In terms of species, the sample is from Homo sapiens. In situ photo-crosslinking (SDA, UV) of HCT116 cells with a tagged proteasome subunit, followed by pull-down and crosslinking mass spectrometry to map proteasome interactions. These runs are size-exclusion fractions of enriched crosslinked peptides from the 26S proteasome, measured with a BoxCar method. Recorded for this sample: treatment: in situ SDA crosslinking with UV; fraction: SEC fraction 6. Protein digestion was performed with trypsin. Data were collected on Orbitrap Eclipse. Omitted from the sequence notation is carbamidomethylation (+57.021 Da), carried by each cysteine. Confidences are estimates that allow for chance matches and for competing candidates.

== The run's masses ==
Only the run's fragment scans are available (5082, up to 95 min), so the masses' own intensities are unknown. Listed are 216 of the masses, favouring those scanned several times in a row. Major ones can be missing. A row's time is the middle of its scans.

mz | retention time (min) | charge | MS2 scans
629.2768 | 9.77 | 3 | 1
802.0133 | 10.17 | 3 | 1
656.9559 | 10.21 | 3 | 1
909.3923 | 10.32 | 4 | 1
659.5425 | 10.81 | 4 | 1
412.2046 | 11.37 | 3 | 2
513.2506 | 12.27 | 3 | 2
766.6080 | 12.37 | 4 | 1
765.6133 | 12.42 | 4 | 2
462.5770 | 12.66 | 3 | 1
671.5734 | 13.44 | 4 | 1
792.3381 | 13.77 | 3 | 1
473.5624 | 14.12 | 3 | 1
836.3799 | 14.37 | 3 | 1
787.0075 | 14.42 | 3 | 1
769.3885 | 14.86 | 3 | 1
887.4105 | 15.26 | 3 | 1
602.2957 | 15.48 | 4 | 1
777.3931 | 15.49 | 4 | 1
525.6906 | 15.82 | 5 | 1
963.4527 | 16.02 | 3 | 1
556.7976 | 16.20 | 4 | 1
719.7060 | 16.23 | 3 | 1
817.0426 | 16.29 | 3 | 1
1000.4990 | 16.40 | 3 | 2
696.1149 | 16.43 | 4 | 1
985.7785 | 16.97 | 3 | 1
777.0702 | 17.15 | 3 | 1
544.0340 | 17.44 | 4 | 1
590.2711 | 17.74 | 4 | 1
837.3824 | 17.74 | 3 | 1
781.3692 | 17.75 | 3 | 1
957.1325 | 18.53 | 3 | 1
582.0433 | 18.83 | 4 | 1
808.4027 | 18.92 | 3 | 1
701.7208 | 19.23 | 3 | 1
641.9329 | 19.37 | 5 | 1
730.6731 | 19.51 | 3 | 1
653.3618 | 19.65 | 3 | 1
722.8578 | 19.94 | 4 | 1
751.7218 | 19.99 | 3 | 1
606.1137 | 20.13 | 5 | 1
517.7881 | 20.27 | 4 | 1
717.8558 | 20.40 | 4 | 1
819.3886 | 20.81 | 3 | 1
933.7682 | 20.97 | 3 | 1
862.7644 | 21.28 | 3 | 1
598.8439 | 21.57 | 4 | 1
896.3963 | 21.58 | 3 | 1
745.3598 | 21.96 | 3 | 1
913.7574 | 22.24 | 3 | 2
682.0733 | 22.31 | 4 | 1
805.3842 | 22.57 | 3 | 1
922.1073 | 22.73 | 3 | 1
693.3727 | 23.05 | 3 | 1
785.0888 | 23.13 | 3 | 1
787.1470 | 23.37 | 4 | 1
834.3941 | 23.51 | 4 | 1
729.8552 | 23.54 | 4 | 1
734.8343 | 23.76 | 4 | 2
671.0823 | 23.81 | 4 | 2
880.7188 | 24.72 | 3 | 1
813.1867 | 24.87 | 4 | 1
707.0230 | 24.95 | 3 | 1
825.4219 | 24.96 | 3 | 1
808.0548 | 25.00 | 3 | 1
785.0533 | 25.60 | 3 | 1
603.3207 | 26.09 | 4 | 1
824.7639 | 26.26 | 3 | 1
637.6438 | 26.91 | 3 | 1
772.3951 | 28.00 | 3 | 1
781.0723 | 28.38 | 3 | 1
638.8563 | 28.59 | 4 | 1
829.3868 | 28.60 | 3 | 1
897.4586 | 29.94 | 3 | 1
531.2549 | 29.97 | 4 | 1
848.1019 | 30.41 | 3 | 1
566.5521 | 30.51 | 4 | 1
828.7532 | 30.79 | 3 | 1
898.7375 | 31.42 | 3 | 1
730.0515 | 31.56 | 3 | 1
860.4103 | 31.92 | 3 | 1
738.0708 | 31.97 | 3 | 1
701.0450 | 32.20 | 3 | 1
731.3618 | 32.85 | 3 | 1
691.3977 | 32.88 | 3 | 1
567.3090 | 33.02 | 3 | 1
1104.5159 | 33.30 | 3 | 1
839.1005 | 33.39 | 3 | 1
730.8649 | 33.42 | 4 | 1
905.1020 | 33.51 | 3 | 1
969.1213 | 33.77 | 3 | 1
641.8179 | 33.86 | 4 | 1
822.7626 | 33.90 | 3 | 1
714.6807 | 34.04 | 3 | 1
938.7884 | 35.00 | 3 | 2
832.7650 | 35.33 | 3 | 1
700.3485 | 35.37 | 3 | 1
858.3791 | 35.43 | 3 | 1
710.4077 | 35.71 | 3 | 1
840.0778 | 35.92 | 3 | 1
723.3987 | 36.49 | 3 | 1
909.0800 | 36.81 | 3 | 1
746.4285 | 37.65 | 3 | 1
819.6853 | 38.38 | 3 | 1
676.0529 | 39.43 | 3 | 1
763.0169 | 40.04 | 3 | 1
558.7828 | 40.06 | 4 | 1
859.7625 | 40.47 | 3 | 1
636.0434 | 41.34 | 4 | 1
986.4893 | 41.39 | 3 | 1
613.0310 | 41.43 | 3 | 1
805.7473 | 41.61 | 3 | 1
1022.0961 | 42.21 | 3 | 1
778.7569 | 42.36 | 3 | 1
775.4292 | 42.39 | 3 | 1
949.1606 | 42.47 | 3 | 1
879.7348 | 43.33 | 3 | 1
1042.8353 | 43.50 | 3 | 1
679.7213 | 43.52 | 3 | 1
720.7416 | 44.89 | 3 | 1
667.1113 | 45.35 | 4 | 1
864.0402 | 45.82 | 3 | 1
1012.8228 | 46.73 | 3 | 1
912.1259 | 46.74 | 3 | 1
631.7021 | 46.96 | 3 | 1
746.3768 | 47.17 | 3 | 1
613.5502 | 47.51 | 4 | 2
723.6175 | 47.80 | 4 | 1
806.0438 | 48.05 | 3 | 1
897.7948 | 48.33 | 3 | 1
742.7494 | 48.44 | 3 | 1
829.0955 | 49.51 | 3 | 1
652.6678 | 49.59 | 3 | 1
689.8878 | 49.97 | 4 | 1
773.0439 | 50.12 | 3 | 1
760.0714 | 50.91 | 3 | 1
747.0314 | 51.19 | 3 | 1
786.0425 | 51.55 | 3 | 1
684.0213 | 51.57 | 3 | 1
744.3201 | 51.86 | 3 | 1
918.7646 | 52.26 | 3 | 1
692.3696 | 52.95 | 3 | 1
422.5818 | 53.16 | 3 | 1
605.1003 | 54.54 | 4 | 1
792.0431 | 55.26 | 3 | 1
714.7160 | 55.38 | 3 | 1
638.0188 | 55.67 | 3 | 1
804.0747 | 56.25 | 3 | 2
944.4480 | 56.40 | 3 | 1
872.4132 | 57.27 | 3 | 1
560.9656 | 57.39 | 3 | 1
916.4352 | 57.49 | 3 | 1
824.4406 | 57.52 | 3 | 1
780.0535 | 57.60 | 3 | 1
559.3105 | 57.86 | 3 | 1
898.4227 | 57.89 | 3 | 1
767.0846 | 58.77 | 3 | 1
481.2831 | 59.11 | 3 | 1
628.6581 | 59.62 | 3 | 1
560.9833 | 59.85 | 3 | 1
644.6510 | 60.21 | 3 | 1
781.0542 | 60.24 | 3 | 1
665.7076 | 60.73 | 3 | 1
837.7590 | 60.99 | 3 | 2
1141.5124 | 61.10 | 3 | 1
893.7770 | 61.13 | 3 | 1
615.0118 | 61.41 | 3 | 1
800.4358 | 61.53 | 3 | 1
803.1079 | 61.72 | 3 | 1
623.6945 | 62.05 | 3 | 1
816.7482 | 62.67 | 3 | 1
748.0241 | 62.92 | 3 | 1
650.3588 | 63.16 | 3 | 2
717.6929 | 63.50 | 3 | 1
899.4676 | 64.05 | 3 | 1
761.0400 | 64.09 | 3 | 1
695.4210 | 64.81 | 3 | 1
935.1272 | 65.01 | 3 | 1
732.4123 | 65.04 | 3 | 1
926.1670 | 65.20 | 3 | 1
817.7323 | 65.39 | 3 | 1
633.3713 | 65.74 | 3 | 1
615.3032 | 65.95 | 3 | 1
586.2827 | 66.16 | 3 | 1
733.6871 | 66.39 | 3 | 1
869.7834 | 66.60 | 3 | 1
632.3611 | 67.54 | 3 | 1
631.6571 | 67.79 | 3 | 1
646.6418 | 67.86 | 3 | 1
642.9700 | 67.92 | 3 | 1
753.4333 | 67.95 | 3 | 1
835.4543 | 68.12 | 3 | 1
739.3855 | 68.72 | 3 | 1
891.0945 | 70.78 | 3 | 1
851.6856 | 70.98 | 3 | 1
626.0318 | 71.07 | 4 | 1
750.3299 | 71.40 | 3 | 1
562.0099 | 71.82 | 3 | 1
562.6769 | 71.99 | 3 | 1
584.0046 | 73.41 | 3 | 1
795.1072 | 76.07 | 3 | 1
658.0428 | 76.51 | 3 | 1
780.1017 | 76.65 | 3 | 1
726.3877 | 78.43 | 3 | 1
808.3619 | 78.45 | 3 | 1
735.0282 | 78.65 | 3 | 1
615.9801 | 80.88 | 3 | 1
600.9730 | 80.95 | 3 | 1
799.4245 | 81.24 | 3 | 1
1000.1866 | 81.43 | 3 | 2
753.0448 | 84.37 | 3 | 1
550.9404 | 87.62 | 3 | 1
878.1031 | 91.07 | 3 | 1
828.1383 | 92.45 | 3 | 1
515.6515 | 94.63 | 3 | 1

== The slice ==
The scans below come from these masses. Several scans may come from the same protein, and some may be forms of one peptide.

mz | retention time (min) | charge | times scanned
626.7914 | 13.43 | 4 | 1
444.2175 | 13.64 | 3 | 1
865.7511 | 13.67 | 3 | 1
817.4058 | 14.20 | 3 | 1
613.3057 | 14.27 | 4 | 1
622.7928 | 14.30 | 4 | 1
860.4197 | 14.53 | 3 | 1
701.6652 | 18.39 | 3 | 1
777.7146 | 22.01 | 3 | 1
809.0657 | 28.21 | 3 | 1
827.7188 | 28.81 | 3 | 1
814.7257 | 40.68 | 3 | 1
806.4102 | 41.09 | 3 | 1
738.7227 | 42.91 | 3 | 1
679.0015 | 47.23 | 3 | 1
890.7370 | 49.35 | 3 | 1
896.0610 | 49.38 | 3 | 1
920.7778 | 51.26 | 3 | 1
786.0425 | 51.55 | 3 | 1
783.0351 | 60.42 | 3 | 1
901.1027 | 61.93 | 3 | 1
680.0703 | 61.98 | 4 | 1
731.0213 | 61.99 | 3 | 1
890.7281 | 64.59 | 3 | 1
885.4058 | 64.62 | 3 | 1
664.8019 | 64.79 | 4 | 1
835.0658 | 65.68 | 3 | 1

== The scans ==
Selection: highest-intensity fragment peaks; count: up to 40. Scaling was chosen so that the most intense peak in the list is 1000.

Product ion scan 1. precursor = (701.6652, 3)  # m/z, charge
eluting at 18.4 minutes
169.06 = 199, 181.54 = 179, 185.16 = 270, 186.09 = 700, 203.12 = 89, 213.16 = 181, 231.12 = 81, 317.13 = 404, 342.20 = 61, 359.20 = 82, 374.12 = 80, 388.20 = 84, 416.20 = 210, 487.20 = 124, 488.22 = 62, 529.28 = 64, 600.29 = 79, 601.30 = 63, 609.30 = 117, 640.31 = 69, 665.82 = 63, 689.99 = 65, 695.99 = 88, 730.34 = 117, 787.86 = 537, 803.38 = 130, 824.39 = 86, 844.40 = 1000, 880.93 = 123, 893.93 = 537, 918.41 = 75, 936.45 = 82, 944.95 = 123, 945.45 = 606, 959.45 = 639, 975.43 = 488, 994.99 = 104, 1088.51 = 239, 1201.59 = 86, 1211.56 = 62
Ranking: {"GQMVIDEELLGDGHSYSPR": 0.99}
Peak assignments:
b2-NH3	169.06
int(VI-CO)	185.16
b2	186.09
int(MV-CO)	203.12
int(VI)	213.16
int(MV)	231.12
b3	317.13
y3	359.20
int(DEE)	374.12
a4	388.20
b4	416.20
int(IDEE)	487.20
y9²⁺	488.22
b5	529.28
y11²⁺	601.30
y5	609.30
y12²⁺	665.82
parent-NH3³⁺	695.99
y13²⁺	730.34
y14²⁺	787.86
y7	803.38
y15²⁺	844.40
y16²⁺	893.93
y8	918.41
y17²⁺	959.45
y9	975.43
y10	1088.51
y11	1201.59

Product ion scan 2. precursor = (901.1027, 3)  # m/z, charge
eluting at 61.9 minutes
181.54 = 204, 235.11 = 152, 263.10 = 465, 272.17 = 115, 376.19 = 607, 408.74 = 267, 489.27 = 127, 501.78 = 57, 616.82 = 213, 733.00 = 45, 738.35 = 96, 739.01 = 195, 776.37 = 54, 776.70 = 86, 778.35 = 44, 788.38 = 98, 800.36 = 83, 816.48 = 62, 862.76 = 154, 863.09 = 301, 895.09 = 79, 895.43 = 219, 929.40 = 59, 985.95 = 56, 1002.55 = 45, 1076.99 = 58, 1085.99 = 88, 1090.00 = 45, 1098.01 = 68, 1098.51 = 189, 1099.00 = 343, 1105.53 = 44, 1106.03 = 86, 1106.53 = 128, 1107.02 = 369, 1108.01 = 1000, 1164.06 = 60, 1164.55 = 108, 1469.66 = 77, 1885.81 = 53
Ranking: {"DFLLPFLEEPMDTEADLQFRPR and a sodium ion in place of a proton (+21.982 Da), position not fixed by the fragments": 0.40}
Peak assignments:
a2	235.11
b2	263.10
y2	272.17
b3	376.19
y6²⁺	408.74
b4	489.27
y8²⁺	501.78
y10²⁺	616.82
y13²⁺	788.38
y6	816.48
y21³⁺	862.76
y21³⁺ isotope	863.09
parent-H2O³⁺	895.09
parent-NH3³⁺	895.43
y8	1002.55
y18-H2O²⁺	1098.01
y18-NH3²⁺	1098.51
y18-NH3²⁺ isotope	1099.00
y18²⁺	1107.02
b12	1469.66
b16	1885.81

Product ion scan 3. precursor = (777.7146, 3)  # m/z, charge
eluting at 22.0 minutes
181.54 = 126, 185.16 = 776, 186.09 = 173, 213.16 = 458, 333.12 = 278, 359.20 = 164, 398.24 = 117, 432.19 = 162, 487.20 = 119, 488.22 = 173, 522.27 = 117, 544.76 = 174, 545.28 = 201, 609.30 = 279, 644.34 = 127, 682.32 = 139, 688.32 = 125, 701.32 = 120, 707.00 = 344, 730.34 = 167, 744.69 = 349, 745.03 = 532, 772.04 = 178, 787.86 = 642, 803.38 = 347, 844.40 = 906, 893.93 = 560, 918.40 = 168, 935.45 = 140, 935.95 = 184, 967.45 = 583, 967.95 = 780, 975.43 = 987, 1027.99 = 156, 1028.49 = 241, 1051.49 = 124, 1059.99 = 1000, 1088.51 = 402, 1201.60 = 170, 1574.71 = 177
Compared with scan 1, the neutral mass is about 228.15 Da heavier. Recurring here: scan 1's y9, y9²⁺, y10, y11, y13²⁺, y14²⁺, y15²⁺ and y16²⁺. Moved by the same mass: that scan's b3 to 545.28 (b5 here), b4 to 644.34 (b6 here).
Ranking: {"VLGQM(+15.99)VIDEELLGDGHSYSPR": 0.99}
Peak assignments:
a2	185.16
int(GQ)	186.09
b2	213.16
int(GQM(+15.99))	333.12
y3	359.20
b4	398.24
int(GQM(+15.99)V)	432.19
int(IDEE)	487.20
y9²⁺	488.22
y4	522.27
y10²⁺	544.76
b5	545.28
y5	609.30
b6	644.34
y19³⁺	707.00
y13²⁺	730.34
y20³⁺	744.69
y20³⁺ isotope	745.03
parent-NH3³⁺	772.04
y14²⁺	787.86
y7	803.38
y15²⁺	844.40
y16²⁺	893.93
y8	918.40
y17-CH4SO²⁺	935.45
y17-CH4SO²⁺ isotope	935.95
y17²⁺	967.45
y17²⁺ isotope	967.95
y9	975.43
y19-CH4SO²⁺	1027.99
y19-CH4SO²⁺ isotope	1028.49
y19-NH3²⁺	1051.49
y19²⁺	1059.99
y10	1088.51
y11	1201.60
y14	1574.71

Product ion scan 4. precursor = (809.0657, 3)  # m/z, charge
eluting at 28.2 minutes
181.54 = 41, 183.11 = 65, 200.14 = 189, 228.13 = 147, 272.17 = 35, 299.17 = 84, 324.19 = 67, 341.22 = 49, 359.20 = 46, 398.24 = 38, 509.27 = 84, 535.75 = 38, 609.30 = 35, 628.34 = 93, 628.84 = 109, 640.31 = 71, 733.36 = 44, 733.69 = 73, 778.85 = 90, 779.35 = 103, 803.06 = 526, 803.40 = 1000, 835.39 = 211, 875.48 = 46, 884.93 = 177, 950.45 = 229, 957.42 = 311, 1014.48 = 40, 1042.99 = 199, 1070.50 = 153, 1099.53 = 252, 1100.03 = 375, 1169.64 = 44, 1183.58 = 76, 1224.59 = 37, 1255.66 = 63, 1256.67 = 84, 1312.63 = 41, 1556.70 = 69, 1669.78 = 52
Compared with scan 3, this peptide measures about 94.05 Da heavier. Shared peaks include that scan's y3 and y5. Moved by the same mass, divided by the ion's charge: scan 3's y17²⁺ to 1014.48 (y18²⁺ here).
Ranking: {"QVLGQMVIDEELLGD(-18.01)GHSYSPR": 0.85}
Peak assignments:
a2	200.14
b2	228.13
y2	272.17
int(LGQ)	299.17
b3-NH3	324.19
b3	341.22
y3	359.20
b4	398.24
b5-NH3	509.27
y10²⁺	535.75
y5	609.30
b6-NH3	640.31
y20³⁺	733.36
y20³⁺ isotope	733.69
y14²⁺	778.85
y14²⁺ isotope	779.35
parent-H2O³⁺	803.06
parent-H2O³⁺ isotope	803.40
y15²⁺	835.39
y16²⁺	884.93
y17²⁺	950.45
y9	957.42
y18²⁺	1014.48
y19²⁺	1042.99
y10	1070.50
y20²⁺	1099.53
y20²⁺ isotope	1100.03
y11	1183.58
b11-H2O	1224.59
y12	1312.63
y14	1556.70
y15	1669.78

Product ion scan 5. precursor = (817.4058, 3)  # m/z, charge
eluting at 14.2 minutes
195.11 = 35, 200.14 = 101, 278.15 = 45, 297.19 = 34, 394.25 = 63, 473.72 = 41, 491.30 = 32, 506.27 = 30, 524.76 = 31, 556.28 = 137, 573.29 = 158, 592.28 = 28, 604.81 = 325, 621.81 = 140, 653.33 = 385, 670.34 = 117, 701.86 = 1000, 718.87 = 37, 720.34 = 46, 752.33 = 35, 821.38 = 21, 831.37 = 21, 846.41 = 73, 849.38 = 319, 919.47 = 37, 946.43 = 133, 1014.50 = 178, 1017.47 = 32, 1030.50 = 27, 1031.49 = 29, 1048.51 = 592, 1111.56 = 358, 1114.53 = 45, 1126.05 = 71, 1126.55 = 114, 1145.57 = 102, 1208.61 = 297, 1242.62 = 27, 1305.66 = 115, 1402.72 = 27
Ranking: {"AKPPPGGGEQEPPPPPAPQDVEMK": 0.99}
Peak assignments:
int(PP)	195.11
b2	200.14
y2	278.15
b3	297.19
b4	394.25
b5	491.30
y4	506.27
b11²⁺	524.76
y10²⁺	556.28
b12²⁺	573.29
y11²⁺	604.81
b13²⁺	621.81
y12²⁺	653.33
b14²⁺	670.34
y13²⁺	701.86
b15²⁺	718.87
y7	846.41
b10	919.47
y9	1014.50
b11-H2O	1030.50
b11-NH3	1031.49
b11	1048.51
y10	1111.56
y22²⁺	1126.05
y22²⁺ isotope	1126.55
b12	1145.57
y11	1208.61
b13	1242.62
y12	1305.66
y13	1402.72

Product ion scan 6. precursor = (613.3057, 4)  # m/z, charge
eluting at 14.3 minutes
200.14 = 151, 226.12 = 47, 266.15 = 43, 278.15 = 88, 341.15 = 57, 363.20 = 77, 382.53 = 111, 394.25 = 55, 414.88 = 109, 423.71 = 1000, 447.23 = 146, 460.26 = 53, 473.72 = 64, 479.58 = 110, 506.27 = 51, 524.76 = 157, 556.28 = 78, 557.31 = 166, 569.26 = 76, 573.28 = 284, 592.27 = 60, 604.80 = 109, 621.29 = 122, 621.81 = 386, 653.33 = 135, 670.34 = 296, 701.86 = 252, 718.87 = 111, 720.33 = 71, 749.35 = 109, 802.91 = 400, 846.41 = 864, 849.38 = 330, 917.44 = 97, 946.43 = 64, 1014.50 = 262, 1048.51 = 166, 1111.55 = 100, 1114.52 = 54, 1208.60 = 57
Same neutral mass as scan 5, in a different charge state and at about the same time. Shared peaks include that scan's y7, y9, y10, y10²⁺, y11, y11²⁺, y12²⁺ and y13²⁺.
Ranking: {"AKPPPGGGEQEPPPPPAPQDVEMK": 0.99}
Peak assignments:
b2	200.14
int(PQ)	226.12
b6-NH3²⁺	266.15
y2	278.15
int(PQD)	341.15
int(PPPA)	363.20
b4	394.25
y7²⁺	423.71
int(PPPPA)	460.26
y4	506.27
b11²⁺	524.76
y10²⁺	556.28
int(PPPPPA)	557.31
int(PQDVE)	569.26
b12²⁺	573.28
y11²⁺	604.80
y5	621.29
b13²⁺	621.81
y12²⁺	653.33
b14²⁺	670.34
y13²⁺	701.86
b15²⁺	718.87
y6	749.35
b17²⁺	802.91
y7	846.41
y8	917.44
y9	1014.50
b11	1048.51
y10	1111.55
y11	1208.60

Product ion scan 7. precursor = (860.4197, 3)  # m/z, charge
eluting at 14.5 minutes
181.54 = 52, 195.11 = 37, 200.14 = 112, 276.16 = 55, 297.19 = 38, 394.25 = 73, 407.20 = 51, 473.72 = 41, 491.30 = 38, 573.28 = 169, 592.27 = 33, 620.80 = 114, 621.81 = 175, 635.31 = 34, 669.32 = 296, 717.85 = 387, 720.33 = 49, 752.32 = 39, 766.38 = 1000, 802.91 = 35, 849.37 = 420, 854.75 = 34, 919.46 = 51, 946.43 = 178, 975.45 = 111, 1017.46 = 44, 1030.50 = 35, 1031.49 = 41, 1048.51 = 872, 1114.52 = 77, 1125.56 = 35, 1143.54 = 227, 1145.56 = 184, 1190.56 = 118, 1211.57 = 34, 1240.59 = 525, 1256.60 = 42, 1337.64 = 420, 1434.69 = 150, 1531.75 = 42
Compared with scan 5, the neutral mass is about 129.04 Da heavier. Shared peaks include scan 5's b3, b4, b5, b10, b11, b12, b12²⁺ and b13²⁺. Shifted by that mass: scan 5's y2 to 407.20 (y3 here), y4 to 635.31 (y5 here), y7 to 975.45 (y8 here), y9 to 1143.54 (y10 here), y10 to 1240.59 (y11 here).
Ranking: {"AKPPPGGGEQEPPPPPAPQDVEMKE": 0.99}
Peak assignments:
int(PP)	195.11
b2	200.14
y2	276.16
b3	297.19
b4	394.25
y3	407.20
b5	491.30
b12²⁺	573.28
y11²⁺	620.80
b13²⁺	621.81
y5	635.31
y12²⁺	669.32
y13²⁺	717.85
y14²⁺	766.38
b17²⁺	802.91
parent-NH3³⁺	854.75
b10	919.46
y8	975.45
b11-H2O	1030.50
b11-NH3	1031.49
b11	1048.51
y10	1143.54
b12	1145.56
y23²⁺	1190.56
y11	1240.59
y12	1337.64
y13	1434.69
y14	1531.75

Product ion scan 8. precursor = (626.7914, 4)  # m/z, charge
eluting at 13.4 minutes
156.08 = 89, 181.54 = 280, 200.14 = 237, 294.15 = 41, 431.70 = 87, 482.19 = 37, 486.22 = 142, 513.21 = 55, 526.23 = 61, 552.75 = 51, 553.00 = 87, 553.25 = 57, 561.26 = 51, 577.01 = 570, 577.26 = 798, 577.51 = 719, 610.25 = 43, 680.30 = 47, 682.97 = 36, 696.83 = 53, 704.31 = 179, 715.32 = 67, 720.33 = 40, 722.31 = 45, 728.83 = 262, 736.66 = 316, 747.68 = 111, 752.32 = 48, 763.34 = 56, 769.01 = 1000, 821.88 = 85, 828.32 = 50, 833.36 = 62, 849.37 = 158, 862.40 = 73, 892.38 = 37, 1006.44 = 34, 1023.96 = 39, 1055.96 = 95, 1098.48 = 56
Ranking: unassigned

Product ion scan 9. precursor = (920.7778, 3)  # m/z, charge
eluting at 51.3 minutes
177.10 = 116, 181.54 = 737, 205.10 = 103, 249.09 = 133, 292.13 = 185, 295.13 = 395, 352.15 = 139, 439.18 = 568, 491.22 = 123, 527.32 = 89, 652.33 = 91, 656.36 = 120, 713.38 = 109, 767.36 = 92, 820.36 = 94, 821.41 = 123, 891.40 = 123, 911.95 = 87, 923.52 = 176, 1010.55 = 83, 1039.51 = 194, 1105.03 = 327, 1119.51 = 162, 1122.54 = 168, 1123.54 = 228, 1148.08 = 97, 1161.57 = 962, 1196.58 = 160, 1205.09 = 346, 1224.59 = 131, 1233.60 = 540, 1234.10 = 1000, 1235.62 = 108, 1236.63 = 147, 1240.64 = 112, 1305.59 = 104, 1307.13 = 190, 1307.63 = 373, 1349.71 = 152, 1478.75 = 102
Ranking: {"KGVEIEGPLSTETNWDIAHMISGFE": 0.99}
Peak assignments:
int(GF-CO)	177.10
int(GF)	205.10
int(SGF)	292.13
y2	295.13
y3	352.15
y4	439.18
b5	527.32
b6	656.36
b7	713.38
y7	820.36
b15²⁺	821.41
y8	891.40
b9	923.52
b10	1010.55
b19²⁺	1039.51
b20²⁺	1105.03
y10	1119.51
b21²⁺	1161.57
b22-NH3²⁺	1196.58
b22²⁺	1205.09
b23-H2O²⁺	1224.59
b23²⁺	1233.60
b23²⁺ isotope	1234.10
b12	1240.64
y11	1305.59
b24²⁺	1307.13
b24²⁺ isotope	1307.63

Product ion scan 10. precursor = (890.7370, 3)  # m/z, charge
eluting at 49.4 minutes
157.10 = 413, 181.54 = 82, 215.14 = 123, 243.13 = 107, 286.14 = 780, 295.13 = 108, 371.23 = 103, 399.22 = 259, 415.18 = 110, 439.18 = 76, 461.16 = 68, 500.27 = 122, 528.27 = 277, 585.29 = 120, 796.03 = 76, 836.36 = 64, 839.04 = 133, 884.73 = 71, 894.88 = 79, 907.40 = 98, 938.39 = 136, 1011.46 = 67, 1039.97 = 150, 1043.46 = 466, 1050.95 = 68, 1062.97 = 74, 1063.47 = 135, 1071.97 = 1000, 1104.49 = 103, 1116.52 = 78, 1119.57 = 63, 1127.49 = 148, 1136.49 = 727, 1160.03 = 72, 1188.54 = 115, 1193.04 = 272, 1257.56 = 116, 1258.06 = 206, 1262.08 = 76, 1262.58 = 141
Against scan 9, the neutral mass is about 90.12 Da lighter. The peaks in common include that scan's y2 and y4. Moved by the same mass, divided by the ion's charge: that scan's b21²⁺ to 1116.52 (b20²⁺ here), b22²⁺ to 1160.03 (b21²⁺ here), b23²⁺ to 1188.54 (b22²⁺ here), b24²⁺ to 1262.08 (b23²⁺ here).
Ranking: {"GVEIEGPLSTETNWDIAHM(+15.99)ISGFE, carrying a sodium ion in place of a proton (+21.982 Da) at an undetermined site": 0.90}
Peak assignments:
b2	157.10
int(EI-CO)	215.14
int(EI)	243.13
b3	286.14
y2	295.13
a4	371.23
b4	399.22
y4	439.18
a5	500.27
b5	528.27
b6	585.29
y7	836.36
parent-H2O³⁺	884.73
y15²⁺	894.88
y8	907.40
y16²⁺	938.39
y18-CH4SO²⁺	1011.46
y19-CH4SO²⁺	1039.97
y18²⁺	1043.46
y19-H2O²⁺	1062.97
y19-NH3²⁺	1063.47
y19²⁺	1071.97
y20-CH4SO²⁺	1104.49
b20²⁺	1116.52
y20-H2O²⁺	1127.49
y20²⁺	1136.49
b21²⁺	1160.03
b22²⁺	1188.54
y21²⁺	1193.04
y22²⁺	1257.56
y22²⁺ isotope	1258.06
b23²⁺	1262.08
b23²⁺ isotope	1262.58

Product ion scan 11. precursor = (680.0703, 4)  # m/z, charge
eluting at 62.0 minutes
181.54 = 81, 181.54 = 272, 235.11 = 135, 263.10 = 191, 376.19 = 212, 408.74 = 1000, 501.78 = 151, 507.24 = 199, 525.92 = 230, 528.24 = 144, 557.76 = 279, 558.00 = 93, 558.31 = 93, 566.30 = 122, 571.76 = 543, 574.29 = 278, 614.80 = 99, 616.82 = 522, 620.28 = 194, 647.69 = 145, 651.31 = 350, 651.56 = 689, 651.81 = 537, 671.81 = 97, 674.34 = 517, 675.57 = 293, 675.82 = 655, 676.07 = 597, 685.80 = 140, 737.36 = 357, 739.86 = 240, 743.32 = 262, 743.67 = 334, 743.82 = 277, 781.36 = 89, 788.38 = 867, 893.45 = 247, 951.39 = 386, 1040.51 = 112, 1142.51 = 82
Ranking: {"DFLLPFLEEPMDTEADLQFRPR and a calcium ion in place of two protons (+37.947 Da), position not fixed by the fragments": 0.40}
Peak assignments:
a2	235.11
b2	263.10
b3	376.19
y6²⁺	408.74
y8²⁺	501.78
y13³⁺	525.92
y4-NH3	558.31
y9²⁺	566.30
y10²⁺	616.82
y21⁴⁺	651.31
y21⁴⁺ isotope	651.56
y21⁴⁺ 2nd isotope	651.81
y11²⁺	674.34
parent-H2O⁴⁺	675.57
parent-NH3⁴⁺	675.82
parent-NH3⁴⁺ isotope	676.07
y12²⁺	739.86
y18³⁺	743.67
y19³⁺	781.36
y13²⁺	788.38
b9	1142.51

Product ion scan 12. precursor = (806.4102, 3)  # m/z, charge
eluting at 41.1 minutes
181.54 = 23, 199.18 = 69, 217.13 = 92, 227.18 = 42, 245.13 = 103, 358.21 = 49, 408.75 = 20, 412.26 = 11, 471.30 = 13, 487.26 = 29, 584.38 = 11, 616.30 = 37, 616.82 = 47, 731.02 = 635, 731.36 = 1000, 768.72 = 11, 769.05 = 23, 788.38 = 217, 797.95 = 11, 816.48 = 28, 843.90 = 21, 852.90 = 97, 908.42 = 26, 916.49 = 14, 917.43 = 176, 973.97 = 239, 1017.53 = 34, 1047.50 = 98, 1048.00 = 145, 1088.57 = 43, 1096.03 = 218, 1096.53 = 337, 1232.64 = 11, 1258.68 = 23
Ranking: {"LLPFLEEPMDTEADLQFRPR": 0.90}
Peak assignments:
a2	199.18
int(PF-CO)	217.13
b2	227.18
int(PF)	245.13
int(LPF)	358.21
y6²⁺	408.75
b4	471.30
int(PFLE)	487.26
b5	584.38
int(PFLEE)	616.30
y10²⁺	616.82
y18³⁺	731.02
y18³⁺ isotope	731.36
y19³⁺	768.72
y19³⁺ isotope	769.05
y13²⁺	788.38
y6	816.48
y14-H2O²⁺	843.90
y14²⁺	852.90
y15-H2O²⁺	908.42
y15²⁺	917.43
y16²⁺	973.97
y17²⁺	1047.50
y17²⁺ isotope	1048.00
y18²⁺	1096.03
y18²⁺ isotope	1096.53
y10	1232.64

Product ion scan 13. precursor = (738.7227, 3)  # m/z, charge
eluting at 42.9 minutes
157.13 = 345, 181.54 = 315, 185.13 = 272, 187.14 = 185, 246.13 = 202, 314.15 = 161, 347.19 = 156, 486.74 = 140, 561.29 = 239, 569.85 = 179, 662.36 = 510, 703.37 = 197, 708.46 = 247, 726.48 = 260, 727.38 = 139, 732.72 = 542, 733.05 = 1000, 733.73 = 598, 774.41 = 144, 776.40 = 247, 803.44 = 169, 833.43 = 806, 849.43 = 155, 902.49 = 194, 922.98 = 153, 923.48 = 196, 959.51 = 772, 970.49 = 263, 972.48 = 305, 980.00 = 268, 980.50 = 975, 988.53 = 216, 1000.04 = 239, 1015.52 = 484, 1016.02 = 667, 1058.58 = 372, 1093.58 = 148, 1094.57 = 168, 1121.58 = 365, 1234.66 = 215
Ranking: unknown

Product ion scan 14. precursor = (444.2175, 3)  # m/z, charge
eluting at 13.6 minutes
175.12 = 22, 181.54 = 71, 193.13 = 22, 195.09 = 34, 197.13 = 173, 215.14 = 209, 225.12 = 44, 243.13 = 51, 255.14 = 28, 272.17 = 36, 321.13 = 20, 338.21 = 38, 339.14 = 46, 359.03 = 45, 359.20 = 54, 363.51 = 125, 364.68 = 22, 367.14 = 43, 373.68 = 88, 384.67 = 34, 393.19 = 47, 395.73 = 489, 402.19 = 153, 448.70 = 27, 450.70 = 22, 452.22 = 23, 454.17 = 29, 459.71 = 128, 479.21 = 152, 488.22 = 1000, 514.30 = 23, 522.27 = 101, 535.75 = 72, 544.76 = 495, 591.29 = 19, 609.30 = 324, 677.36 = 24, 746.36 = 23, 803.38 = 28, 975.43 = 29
Compared with scan 1, the neutral mass is about 772.34 Da lighter. The peaks in common include that scan's y3, y5, y7, y9 and y9²⁺.
Ranking: {"ELLGDGHSYSPR": 0.99}
Peak assignments:
y1	175.12
int(GH)	195.09
a2	215.14
b2-H2O	225.12
b2	243.13
y2-NH3	255.14
y2	272.17
b3-H2O	338.21
y3	359.20
y10³⁺	363.51
y6-H2O²⁺	364.68
int(GDGH)	367.14
y6²⁺	373.68
y7-H2O²⁺	393.19
y7²⁺	402.19
y8-H2O²⁺	450.70
y8²⁺	459.71
y9-H2O²⁺	479.21
y9²⁺	488.22
y4	522.27
y10-H2O²⁺	535.75
y10²⁺	544.76
y5-H2O	591.29
y5	609.30
y6	746.36
y7	803.38
y9	975.43

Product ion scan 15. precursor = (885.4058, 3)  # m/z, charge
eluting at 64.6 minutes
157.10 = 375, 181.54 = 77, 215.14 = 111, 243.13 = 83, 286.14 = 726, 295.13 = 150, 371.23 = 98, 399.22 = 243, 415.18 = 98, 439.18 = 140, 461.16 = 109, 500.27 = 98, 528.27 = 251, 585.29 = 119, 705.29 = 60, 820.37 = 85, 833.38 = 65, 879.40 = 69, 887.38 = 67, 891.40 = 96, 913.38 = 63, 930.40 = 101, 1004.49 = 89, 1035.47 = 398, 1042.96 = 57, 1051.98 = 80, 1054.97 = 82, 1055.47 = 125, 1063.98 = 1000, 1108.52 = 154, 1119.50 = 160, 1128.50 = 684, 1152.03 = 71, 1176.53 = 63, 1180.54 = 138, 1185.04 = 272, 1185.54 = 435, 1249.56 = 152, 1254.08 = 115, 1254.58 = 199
Against scan 10, the neutral mass is about 15.99 Da lighter. Shared peaks include scan 10's b2, b3, b4, b5, b6, y2 and y4. Moved by the same mass, divided by the ion's charge: scan 10's b20²⁺ to 1108.52, b21²⁺ to 1152.03, b22²⁺ to 1180.54, b23²⁺ to 1254.08, y7 to 820.37.
Ranking: {"GVEIEGPLSTETNWDIAHMISGFE + a sodium ion in place of a proton (+21.982 Da) (site open)": 0.90}
Peak assignments:
b2	157.10
int(EI-CO)	215.14
int(EI)	243.13
b3	286.14
y2	295.13
a4	371.23
b4	399.22
y4	439.18
a5	500.27
b5	528.27
b6	585.29
y7	820.37
y22³⁺	833.38
parent-H2O³⁺	879.40
y8	891.40
y16²⁺	930.40
y9	1004.49
y18²⁺	1035.47
b19²⁺	1051.98
y19-H2O²⁺	1054.97
y19-NH3²⁺	1055.47
y19²⁺	1063.98
b20²⁺	1108.52
y20²⁺	1128.50
b21²⁺	1152.03
y21-NH3²⁺	1176.53
b22²⁺	1180.54
y21²⁺	1185.04
y21²⁺ isotope	1185.54
y22²⁺	1249.56
b23²⁺	1254.08
b23²⁺ isotope	1254.58

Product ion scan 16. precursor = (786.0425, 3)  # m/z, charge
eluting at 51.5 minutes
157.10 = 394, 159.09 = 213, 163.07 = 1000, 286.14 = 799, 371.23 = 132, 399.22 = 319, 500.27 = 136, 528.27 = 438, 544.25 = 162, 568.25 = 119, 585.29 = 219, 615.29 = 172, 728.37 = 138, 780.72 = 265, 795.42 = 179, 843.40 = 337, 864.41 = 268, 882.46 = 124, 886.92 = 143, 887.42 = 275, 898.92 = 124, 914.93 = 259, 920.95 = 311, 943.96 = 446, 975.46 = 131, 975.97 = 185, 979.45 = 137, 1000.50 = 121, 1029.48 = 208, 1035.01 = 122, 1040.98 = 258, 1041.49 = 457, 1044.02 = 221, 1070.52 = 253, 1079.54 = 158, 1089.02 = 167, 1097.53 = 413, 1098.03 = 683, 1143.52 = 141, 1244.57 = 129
Against scan 15, the neutral mass is about 298.09 Da lighter. The peaks in common include scan 15's b2, b3, b4, b5 and b6. Shifted by that mass, divided by the ion's charge: scan 15's y19²⁺ to 914.93 (y17²⁺ here), y20²⁺ to 979.45 (y18²⁺ here).
Ranking: {"GVEIEGPLSTETNWDIAHMISG": 0.99}
Peak assignments:
b2	157.10
Imm-W	159.09
y2	163.07
b3	286.14
a4	371.23
b4	399.22
a5	500.27
b5	528.27
y5	544.25
b6	585.29
y6	615.29
y7	728.37
b8	795.42
y8	843.40
b9	882.46
y17²⁺	914.93
b18²⁺	975.46
b18²⁺ isotope	975.97
y18²⁺	979.45
y9	1029.48
b19²⁺	1040.98
b19²⁺ isotope	1041.49
b20-NH3²⁺	1089.02
b20²⁺	1097.53
b20²⁺ isotope	1098.03
y10	1143.52
y11	1244.57

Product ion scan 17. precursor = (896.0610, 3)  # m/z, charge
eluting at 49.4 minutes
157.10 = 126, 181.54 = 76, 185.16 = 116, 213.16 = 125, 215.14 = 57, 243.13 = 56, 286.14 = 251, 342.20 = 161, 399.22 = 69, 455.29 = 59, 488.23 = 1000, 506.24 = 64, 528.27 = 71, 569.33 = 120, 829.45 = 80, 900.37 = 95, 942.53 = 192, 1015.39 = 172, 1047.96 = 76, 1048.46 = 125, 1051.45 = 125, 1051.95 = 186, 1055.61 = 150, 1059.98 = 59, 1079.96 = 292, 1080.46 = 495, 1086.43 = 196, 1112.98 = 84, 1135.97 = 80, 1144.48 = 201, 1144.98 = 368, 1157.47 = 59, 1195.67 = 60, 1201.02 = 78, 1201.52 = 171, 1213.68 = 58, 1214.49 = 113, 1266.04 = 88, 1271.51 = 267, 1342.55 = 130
Ranking: {"GVEIEGPLSTETNW(+15.99)DIAHMISGFE, carrying a calcium ion in place of two protons (+37.947 Da) at an undetermined site": 0.25, "GVEIEGPLSTETNWDIAHM(+15.99)ISGFE with a calcium ion in place of two protons (+37.947 Da) (unlocalised)": 0.10}
Peak assignments (first sequence):
b2	157.10
b3	286.14
int(VEI)	342.20
b4	399.22
b5	528.27
y18²⁺	1051.45
y18²⁺ isotope	1051.95
y19²⁺	1079.96
y19²⁺ isotope	1080.46
y20-NH3²⁺	1135.97
y20²⁺	1144.48
y20²⁺ isotope	1144.98
y10	1157.47
y21²⁺	1201.02
y21²⁺ isotope	1201.52

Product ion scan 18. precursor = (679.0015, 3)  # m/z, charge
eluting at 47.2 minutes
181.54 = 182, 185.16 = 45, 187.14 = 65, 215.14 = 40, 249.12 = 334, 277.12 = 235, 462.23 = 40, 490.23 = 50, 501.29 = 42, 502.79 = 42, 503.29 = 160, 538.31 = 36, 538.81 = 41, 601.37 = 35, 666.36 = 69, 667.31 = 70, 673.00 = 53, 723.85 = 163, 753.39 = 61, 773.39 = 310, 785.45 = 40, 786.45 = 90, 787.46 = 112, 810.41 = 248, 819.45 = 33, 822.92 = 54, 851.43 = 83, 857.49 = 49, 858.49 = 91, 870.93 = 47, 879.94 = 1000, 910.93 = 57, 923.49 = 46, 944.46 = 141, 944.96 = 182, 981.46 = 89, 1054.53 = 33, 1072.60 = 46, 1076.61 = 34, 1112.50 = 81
Ranking: {"FEGGVVIAADMLGSYGSLAR, carrying a sodium ion in place of a proton (+21.982 Da) at an undetermined site": 0.90}
Peak assignments:
a2	249.12
b2	277.12
a5	462.23
b5	490.23
y5	503.29
y6	666.36
y13²⁺	667.31
parent-H2O³⁺	673.00
y14²⁺	723.85
y7	753.39
y15²⁺	773.39
y8	810.41
y16²⁺	822.92
y17²⁺	851.43
y18-H2O²⁺	870.93
y18²⁺	879.94
y9	923.49
y19²⁺	944.46
y19²⁺ isotope	944.96
b10	981.46
y10	1054.53
b11	1112.50

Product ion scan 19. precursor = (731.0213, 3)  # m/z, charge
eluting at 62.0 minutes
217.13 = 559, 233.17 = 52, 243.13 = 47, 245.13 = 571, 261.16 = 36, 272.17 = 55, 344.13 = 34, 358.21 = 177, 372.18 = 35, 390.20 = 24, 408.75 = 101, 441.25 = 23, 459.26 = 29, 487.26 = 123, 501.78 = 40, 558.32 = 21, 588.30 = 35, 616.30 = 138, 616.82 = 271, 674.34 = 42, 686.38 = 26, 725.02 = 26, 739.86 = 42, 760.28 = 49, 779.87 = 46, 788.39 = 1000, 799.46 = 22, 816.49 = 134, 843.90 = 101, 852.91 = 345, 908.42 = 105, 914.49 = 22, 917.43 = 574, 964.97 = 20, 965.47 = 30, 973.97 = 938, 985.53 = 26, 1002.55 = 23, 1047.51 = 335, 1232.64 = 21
Compared with scan 12, the neutral mass is about 226.17 Da lighter. The peaks in common include scan 12's y6²⁺, y10, y10²⁺, y13²⁺, y14²⁺, y15²⁺, y16²⁺ and y17²⁺. Moved by the same mass: scan 12's b4 to 245.13 (b2 here), b5 to 358.21 (b3 here).
Ranking: {"PFLEEPMDTEADLQFRPR": 0.99}
Peak assignments:
a2	217.13
int(FL-CO)	233.17
int(LE)	243.13
b2	245.13
int(FL)	261.16
y2	272.17
int(PMD)	344.13
b3	358.21
int(LEE)	372.18
int(FLE)	390.20
y6²⁺	408.75
a4	459.26
b4	487.26
y8²⁺	501.78
y4-NH3	558.32
a5	588.30
b5	616.30
y10²⁺	616.82
y11²⁺	674.34
y5-NH3	686.38
parent-H2O³⁺	725.02
y12²⁺	739.86
y13-NH3²⁺	779.87
y13²⁺	788.39
y6-NH3	799.46
y6	816.49
y14-H2O²⁺	843.90
y14²⁺	852.91
y15-H2O²⁺	908.42
y7-NH3	914.49
y15²⁺	917.43
y16-H2O²⁺	964.97
y16-NH3²⁺	965.47
y16²⁺	973.97
y8-NH3	985.53
y8	1002.55
y17²⁺	1047.51
y10	1232.64

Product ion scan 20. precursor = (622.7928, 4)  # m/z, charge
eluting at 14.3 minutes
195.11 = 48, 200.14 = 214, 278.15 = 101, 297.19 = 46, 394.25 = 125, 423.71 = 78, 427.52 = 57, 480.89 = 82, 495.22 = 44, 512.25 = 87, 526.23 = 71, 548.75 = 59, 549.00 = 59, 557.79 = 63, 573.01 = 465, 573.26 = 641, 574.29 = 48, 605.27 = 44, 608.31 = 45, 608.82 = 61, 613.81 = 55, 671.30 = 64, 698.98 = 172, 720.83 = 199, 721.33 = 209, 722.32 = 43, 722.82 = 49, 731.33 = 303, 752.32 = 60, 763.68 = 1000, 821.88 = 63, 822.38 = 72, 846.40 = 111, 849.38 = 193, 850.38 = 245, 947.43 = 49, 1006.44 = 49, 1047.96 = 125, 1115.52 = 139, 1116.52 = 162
Ranking: {"AKPPPGGGEQEPPPPPAPQDVEMK and a calcium ion in place of two protons (+37.947 Da), position not fixed by the fragments": 0.40}
Peak assignments:
b2	200.14
y2	278.15
b3	297.19
b4	394.25
y7²⁺	423.71
int(PPGGGE)	495.22
int(PGGGEQ)	526.23
y21⁴⁺	548.75
y21⁴⁺ isotope	549.00
y22⁴⁺	573.01
y22⁴⁺ isotope	573.26
b17²⁺	821.88
b17²⁺ isotope	822.38
y7	846.40
y15²⁺	849.38
y20²⁺	1047.96

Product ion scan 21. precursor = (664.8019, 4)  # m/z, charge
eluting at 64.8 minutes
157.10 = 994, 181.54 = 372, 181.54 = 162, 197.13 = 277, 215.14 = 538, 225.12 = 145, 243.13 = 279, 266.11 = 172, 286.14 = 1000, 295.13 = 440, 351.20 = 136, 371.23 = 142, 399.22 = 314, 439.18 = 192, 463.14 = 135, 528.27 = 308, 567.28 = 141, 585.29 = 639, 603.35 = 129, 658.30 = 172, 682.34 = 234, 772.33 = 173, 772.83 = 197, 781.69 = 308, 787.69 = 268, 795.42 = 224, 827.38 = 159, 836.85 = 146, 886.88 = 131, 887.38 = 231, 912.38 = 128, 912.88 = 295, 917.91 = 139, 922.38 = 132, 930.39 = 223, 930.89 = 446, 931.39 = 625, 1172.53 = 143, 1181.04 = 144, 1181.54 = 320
Ranking: {"GVEIEGPLSTETNWDIAHMISGFE, carrying an aluminium ion in place of three protons (+23.958 Da) at an undetermined site": 0.40}
Peak assignments:
b2	157.10
int(EI-CO)	215.14
int(EI-H2O)	225.12
int(EI)	243.13
b3	286.14
y2	295.13
a4	371.23
b4	399.22
y4	439.18
b5	528.27
b6-H2O	567.28
b6	585.29
b7	682.34
y13²⁺	772.83
b8	795.42
y16-H2O²⁺	922.38
y16²⁺	931.39
b22-H2O²⁺	1172.53
b22²⁺	1181.54

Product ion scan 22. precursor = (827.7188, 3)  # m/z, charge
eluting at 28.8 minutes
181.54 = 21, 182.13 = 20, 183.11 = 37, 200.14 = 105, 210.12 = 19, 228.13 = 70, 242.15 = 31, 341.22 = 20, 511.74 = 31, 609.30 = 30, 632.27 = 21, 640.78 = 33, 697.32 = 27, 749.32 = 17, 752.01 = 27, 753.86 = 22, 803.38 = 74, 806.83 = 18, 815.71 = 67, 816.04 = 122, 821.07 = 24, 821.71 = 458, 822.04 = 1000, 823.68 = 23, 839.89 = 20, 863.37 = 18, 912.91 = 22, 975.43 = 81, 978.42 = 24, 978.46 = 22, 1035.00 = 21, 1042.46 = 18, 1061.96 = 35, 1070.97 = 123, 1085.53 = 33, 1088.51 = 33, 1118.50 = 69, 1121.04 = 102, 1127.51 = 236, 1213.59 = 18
Compared with scan 4, the neutral mass is about 55.96 Da heavier. Recurring here: scan 4's b2, b3 and y5. Shifted by that mass, divided by the ion's charge: that scan's y14²⁺ to 806.83, y15²⁺ to 863.37, y16²⁺ to 912.91, y17²⁺ to 978.42, y18²⁺ to 1042.46.
Ranking: {"QVLGQMVIDEELLGDGHSYSPR with a calcium ion in place of two protons (+37.947 Da) (unlocalised)": 0.90}
Peak assignments:
a2	200.14
b2-H2O	210.12
b2	228.13
b3	341.22
y5	609.30
y20³⁺	752.01
y7	803.38
y14²⁺	806.83
parent-H2O³⁺	821.71
parent-NH3³⁺	822.04
y15²⁺	863.37
y16²⁺	912.91
y9	975.43
y17²⁺	978.42
y18²⁺	1042.46
y19²⁺	1070.97
y10	1088.51
y20-H2O²⁺	1118.50
y20²⁺	1127.51

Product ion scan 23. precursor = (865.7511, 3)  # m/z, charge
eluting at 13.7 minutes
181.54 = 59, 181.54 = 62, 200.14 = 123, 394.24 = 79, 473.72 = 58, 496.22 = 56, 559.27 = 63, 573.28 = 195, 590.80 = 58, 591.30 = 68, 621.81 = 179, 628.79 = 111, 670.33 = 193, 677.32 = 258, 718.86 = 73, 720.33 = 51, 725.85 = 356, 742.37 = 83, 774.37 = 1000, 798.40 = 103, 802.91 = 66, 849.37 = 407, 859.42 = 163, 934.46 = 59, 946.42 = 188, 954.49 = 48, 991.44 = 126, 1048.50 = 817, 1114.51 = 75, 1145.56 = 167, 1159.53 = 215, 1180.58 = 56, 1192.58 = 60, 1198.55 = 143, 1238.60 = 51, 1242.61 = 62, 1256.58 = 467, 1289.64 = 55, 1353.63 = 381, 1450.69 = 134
Against scan 7, this peptide measures about 15.99 Da heavier. Shared peaks include scan 7's b2, b4, b11, b12, b12²⁺, b13²⁺ and b17²⁺. Moved by the same mass, divided by the ion's charge: scan 7's y8 to 991.44, y10 to 1159.53, y11 to 1256.58, y11²⁺ to 628.79, y12 to 1353.63.
Ranking: {"AKPPPGGGEQEPPPPPAPQDVEM(+15.99)KE": 0.90}
Peak assignments:
b2	200.14
b4	394.24
y8²⁺	496.22
b12²⁺	573.28
b13²⁺	621.81
y11²⁺	628.79
b14²⁺	670.33
y12²⁺	677.32
b15²⁺	718.86
y13²⁺	725.85
y14-CH4SO²⁺	742.37
y14²⁺	774.37
b17²⁺	802.91
y8	991.44
b11	1048.50
b12	1145.56
y10	1159.53
y11-CH4SO	1192.58
y23²⁺	1198.55
b13	1242.61
y11	1256.58
y12-CH4SO	1289.64
y12	1353.63
y13	1450.69

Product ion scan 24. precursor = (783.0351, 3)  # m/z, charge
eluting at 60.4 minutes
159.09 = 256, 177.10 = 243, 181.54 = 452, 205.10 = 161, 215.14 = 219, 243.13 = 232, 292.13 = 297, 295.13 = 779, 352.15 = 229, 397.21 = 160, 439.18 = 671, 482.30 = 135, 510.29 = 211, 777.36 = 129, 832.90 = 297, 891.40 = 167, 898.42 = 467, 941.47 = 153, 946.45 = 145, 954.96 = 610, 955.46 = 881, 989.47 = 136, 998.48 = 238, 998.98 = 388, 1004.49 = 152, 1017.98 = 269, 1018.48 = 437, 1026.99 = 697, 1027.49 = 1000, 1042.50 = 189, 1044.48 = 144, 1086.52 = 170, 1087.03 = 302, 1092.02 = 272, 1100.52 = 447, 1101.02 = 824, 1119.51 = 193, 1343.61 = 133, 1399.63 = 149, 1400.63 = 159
Against scan 9, the neutral mass is about 413.23 Da lighter. The peaks in common include that scan's y2, y3, y4, y8 and y10. Shifted by that mass, divided by the ion's charge: scan 9's b6 to 243.13 (b2 here), b9 to 510.29 (b5 here), b19²⁺ to 832.90 (b15²⁺ here), b20²⁺ to 898.42 (b16²⁺ here), b21²⁺ to 954.96 (b17²⁺ here).
Ranking: {"IEGPLSTETNWDIAHMISGFE": 0.99}
Peak assignments:
Imm-W	159.09
int(GF-CO)	177.10
int(GF)	205.10
a2	215.14
b2	243.13
int(SGF)	292.13
y2	295.13
y3	352.15
b4	397.21
y4	439.18
a5	482.30
b5	510.29
parent-NH3³⁺	777.36
b15²⁺	832.90
y8	891.40
b16²⁺	898.42
b17-NH3²⁺	946.45
b17²⁺	954.96
b17²⁺ isotope	955.46
b18-H2O²⁺	989.47
b18²⁺	998.48
b18²⁺ isotope	998.98
y9	1004.49
b19-H2O²⁺	1017.98
b19-NH3²⁺	1018.48
b19²⁺	1026.99
b19²⁺ isotope	1027.49
b10	1042.50
y19-NH3²⁺	1044.48
b20-NH3²⁺	1092.02
b20²⁺	1100.52
b20²⁺ isotope	1101.02
y10	1119.51
b12	1343.61

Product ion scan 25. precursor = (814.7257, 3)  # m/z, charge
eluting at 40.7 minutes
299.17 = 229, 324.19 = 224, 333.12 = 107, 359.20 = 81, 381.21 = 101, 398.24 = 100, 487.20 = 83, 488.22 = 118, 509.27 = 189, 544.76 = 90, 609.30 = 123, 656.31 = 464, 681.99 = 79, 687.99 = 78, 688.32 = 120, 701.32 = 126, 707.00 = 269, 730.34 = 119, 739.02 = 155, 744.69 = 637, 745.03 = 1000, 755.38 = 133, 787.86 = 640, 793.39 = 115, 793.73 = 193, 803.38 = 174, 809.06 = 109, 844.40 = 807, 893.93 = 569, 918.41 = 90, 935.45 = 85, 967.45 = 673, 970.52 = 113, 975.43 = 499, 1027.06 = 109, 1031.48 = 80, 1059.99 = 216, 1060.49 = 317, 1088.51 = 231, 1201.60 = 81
Compared with scan 3, this peptide measures about 111.03 Da heavier. The peaks in common include scan 3's y13²⁺, y14²⁺, y15²⁺, y16²⁺, y17²⁺, y19²⁺, y19³⁺ and y20³⁺. Shifted by that mass: scan 3's b2 to 324.19 (b3 here), b4 to 509.27 (b5 here), b5 to 656.31 (b6 here), b6 to 755.38 (b7 here).
Ranking: {"(-17.03)-QVLGQM(+15.99)VIDEELLGDGHSYSPR": 0.99}
Peak assignments:
int(LGQ)	299.17
b3	324.19
int(GQM(+15.99))	333.12
y3	359.20
b4	381.21
int(VLGQ)	398.24
int(IDEE)	487.20
y9²⁺	488.22
b5	509.27
y10²⁺	544.76
y5	609.30
b6	656.31
y19³⁺	707.00
y13²⁺	730.34
y20³⁺	744.69
y20³⁺ isotope	745.03
b7	755.38
y14²⁺	787.86
parent-CH4SO³⁺	793.39
parent-CH4SO³⁺ isotope	793.73
y7	803.38
parent-NH3³⁺	809.06
y15²⁺	844.40
y16²⁺	893.93
y8	918.41
y17-CH4SO²⁺	935.45
y17²⁺	967.45
y9	975.43
y18²⁺	1031.48
y19²⁺	1059.99
y19²⁺ isotope	1060.49
y10	1088.51
y11	1201.60

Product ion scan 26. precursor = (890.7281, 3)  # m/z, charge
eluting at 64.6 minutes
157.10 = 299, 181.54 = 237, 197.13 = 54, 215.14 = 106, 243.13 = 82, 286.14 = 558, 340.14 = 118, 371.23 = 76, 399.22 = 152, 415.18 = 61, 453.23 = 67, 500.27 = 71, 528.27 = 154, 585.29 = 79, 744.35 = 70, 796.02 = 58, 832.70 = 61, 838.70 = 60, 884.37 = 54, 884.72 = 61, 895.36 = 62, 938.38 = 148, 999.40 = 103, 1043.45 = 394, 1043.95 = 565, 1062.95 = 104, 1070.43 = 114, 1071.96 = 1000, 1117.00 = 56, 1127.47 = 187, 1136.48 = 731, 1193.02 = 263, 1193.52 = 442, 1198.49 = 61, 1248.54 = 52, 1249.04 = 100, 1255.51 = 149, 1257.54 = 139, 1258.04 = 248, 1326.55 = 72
Ranking: {"GVEIEGPLSTETNWDIAHMISGFE with a calcium ion in place of two protons (+37.947 Da) (unlocalised)": 0.40}
Peak assignments:
b2	157.10
int(EI-CO)	215.14
int(EI)	243.13
b3	286.14
int(AHM)	340.14
a4	371.23
b4	399.22
int(IAHM)	453.23
a5	500.27
b5	528.27
b6	585.29
y22³⁺	838.70
parent-H2O³⁺	884.72
y16²⁺	938.38
y18²⁺	1043.45
y18²⁺ isotope	1043.95
y19-H2O²⁺	1062.95
y19²⁺	1071.96
y20-H2O²⁺	1127.47
y20²⁺	1136.48
y21²⁺	1193.02
y21²⁺ isotope	1193.52
y22-H2O²⁺	1248.54
y22-NH3²⁺	1249.04
y22²⁺	1257.54
y22²⁺ isotope	1258.04

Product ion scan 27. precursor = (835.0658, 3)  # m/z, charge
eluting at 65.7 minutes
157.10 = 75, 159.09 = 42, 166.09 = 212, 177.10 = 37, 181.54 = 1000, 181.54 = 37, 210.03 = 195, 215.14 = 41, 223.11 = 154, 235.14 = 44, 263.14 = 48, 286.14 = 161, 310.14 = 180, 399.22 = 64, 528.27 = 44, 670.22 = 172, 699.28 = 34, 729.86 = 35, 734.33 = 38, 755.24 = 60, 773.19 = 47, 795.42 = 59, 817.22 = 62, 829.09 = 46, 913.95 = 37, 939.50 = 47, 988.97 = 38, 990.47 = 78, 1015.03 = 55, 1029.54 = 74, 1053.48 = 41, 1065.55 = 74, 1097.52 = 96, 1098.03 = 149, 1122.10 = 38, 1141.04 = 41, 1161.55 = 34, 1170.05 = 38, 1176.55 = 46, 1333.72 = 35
Against scan 16, the neutral mass is about 147.07 Da heavier. Shared peaks include scan 16's b2, b3, b4, b5, b8 and b20²⁺. Shifted by that mass: that scan's y2 to 310.14 (y3 here), y8 to 990.47 (y9 here), y9 to 1176.55 (y10 here).
Ranking: {"GVEIEGPLSTETNWDIAHMISGF": 0.90}
Peak assignments:
b2	157.10
Imm-W	159.09
y1	166.09
y2	223.11
b3	286.14
y3	310.14
b4	399.22
b5	528.27
b8	795.42
y9	990.47
b20²⁺	1097.52
b20²⁺ isotope	1098.03
b21²⁺	1141.04
y10	1176.55

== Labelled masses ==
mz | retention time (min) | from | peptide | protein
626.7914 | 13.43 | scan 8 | unassigned | -
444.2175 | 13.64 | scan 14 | ELLGDGHSYSPR | PSMB4
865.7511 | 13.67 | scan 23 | AKPPPGGGEQEPPPPPAPQDVEM(+15.99)KE | PSMD3
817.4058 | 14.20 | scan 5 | AKPPPGGGEQEPPPPPAPQDVEMK | PSMD3
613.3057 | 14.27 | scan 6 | AKPPPGGGEQEPPPPPAPQDVEMK | PSMD3
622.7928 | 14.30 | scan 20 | AKPPPGGGEQEPPPPPAPQDVEMK + a calcium ion in place of two protons (+37.947 Da) (site open) (only a guess) | PSMD3, if the peptide is right
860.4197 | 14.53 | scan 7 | AKPPPGGGEQEPPPPPAPQDVEMKE | PSMD3
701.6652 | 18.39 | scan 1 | GQMVIDEELLGDGHSYSPR | PSMB4
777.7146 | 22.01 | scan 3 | VLGQM(+15.99)VIDEELLGDGHSYSPR | PSMB4
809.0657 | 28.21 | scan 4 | QVLGQMVIDEELLGD(-18.01)GHSYSPR | PSMB4
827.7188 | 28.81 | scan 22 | QVLGQMVIDEELLGDGHSYSPR and a calcium ion in place of two protons (+37.947 Da), position not fixed by the fragments | PSMB4
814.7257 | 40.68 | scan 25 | (-17.03)-QVLGQM(+15.99)VIDEELLGDGHSYSPR | PSMB4
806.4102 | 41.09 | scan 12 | LLPFLEEPMDTEADLQFRPR | PSMD3
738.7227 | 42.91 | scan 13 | unassigned | -
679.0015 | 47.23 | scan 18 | FEGGVVIAADMLGSYGSLAR, carrying a sodium ion in place of a proton (+21.982 Da) at an undetermined site | PSMB4
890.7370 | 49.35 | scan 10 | GVEIEGPLSTETNWDIAHM(+15.99)ISGFE and a sodium ion in place of a proton (+21.982 Da), position not fixed by the fragments | PSMB4
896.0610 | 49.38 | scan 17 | GVEIEGPLSTETNW(+15.99)DIAHMISGFE with a calcium ion in place of two protons (+37.947 Da) (unlocalised) (only a guess) | PSMB4, if the peptide is right
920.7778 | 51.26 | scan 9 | KGVEIEGPLSTETNWDIAHMISGFE | PSMB4
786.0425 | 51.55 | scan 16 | GVEIEGPLSTETNWDIAHMISG | PSMB4
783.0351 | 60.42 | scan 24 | IEGPLSTETNWDIAHMISGFE | PSMB4
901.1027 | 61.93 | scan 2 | DFLLPFLEEPMDTEADLQFRPR + a sodium ion in place of a proton (+21.982 Da) (site open) (only a guess) | PSMD3, if the peptide is right
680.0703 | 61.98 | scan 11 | DFLLPFLEEPMDTEADLQFRPR, carrying a calcium ion in place of two protons (+37.947 Da) at an undetermined site (only a guess) | PSMD3, if the peptide is right
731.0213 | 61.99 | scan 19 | PFLEEPMDTEADLQFRPR | PSMD3
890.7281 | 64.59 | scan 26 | GVEIEGPLSTETNWDIAHMISGFE, carrying a calcium ion in place of two protons (+37.947 Da) at an undetermined site (only a guess) | PSMB4, if the peptide is right
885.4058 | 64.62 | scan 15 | GVEIEGPLSTETNWDIAHMISGFE, carrying a sodium ion in place of a proton (+21.982 Da) at an undetermined site | PSMB4
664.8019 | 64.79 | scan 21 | GVEIEGPLSTETNWDIAHMISGFE with an aluminium ion in place of three protons (+23.958 Da); the site is not settled (only a guess) | PSMB4, if the peptide is right
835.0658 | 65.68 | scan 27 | GVEIEGPLSTETNWDIAHMISGF | PSMB4

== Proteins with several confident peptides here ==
- Scans 1, 3, 4, 9, 10, 14, 15, 16, 18, 22, 24, 25 and 27: 10 peptides of Proteasome subunit beta type-4 (PSMB4, P28070). These scans cover residues 61-80, 110-131 and 240-264 of its 264 residues. Scans 17, 21 and 26 may belong here too.
- Scans 5, 6, 7, 12, 19 and 23: 4 peptides of 26S proteasome non-ATPase regulatory subunit 3 (PSMD3, O43242). These scans cover residues 15-39 and 131-150 of its 534 residues. Scans 2, 11 and 20 may belong here too.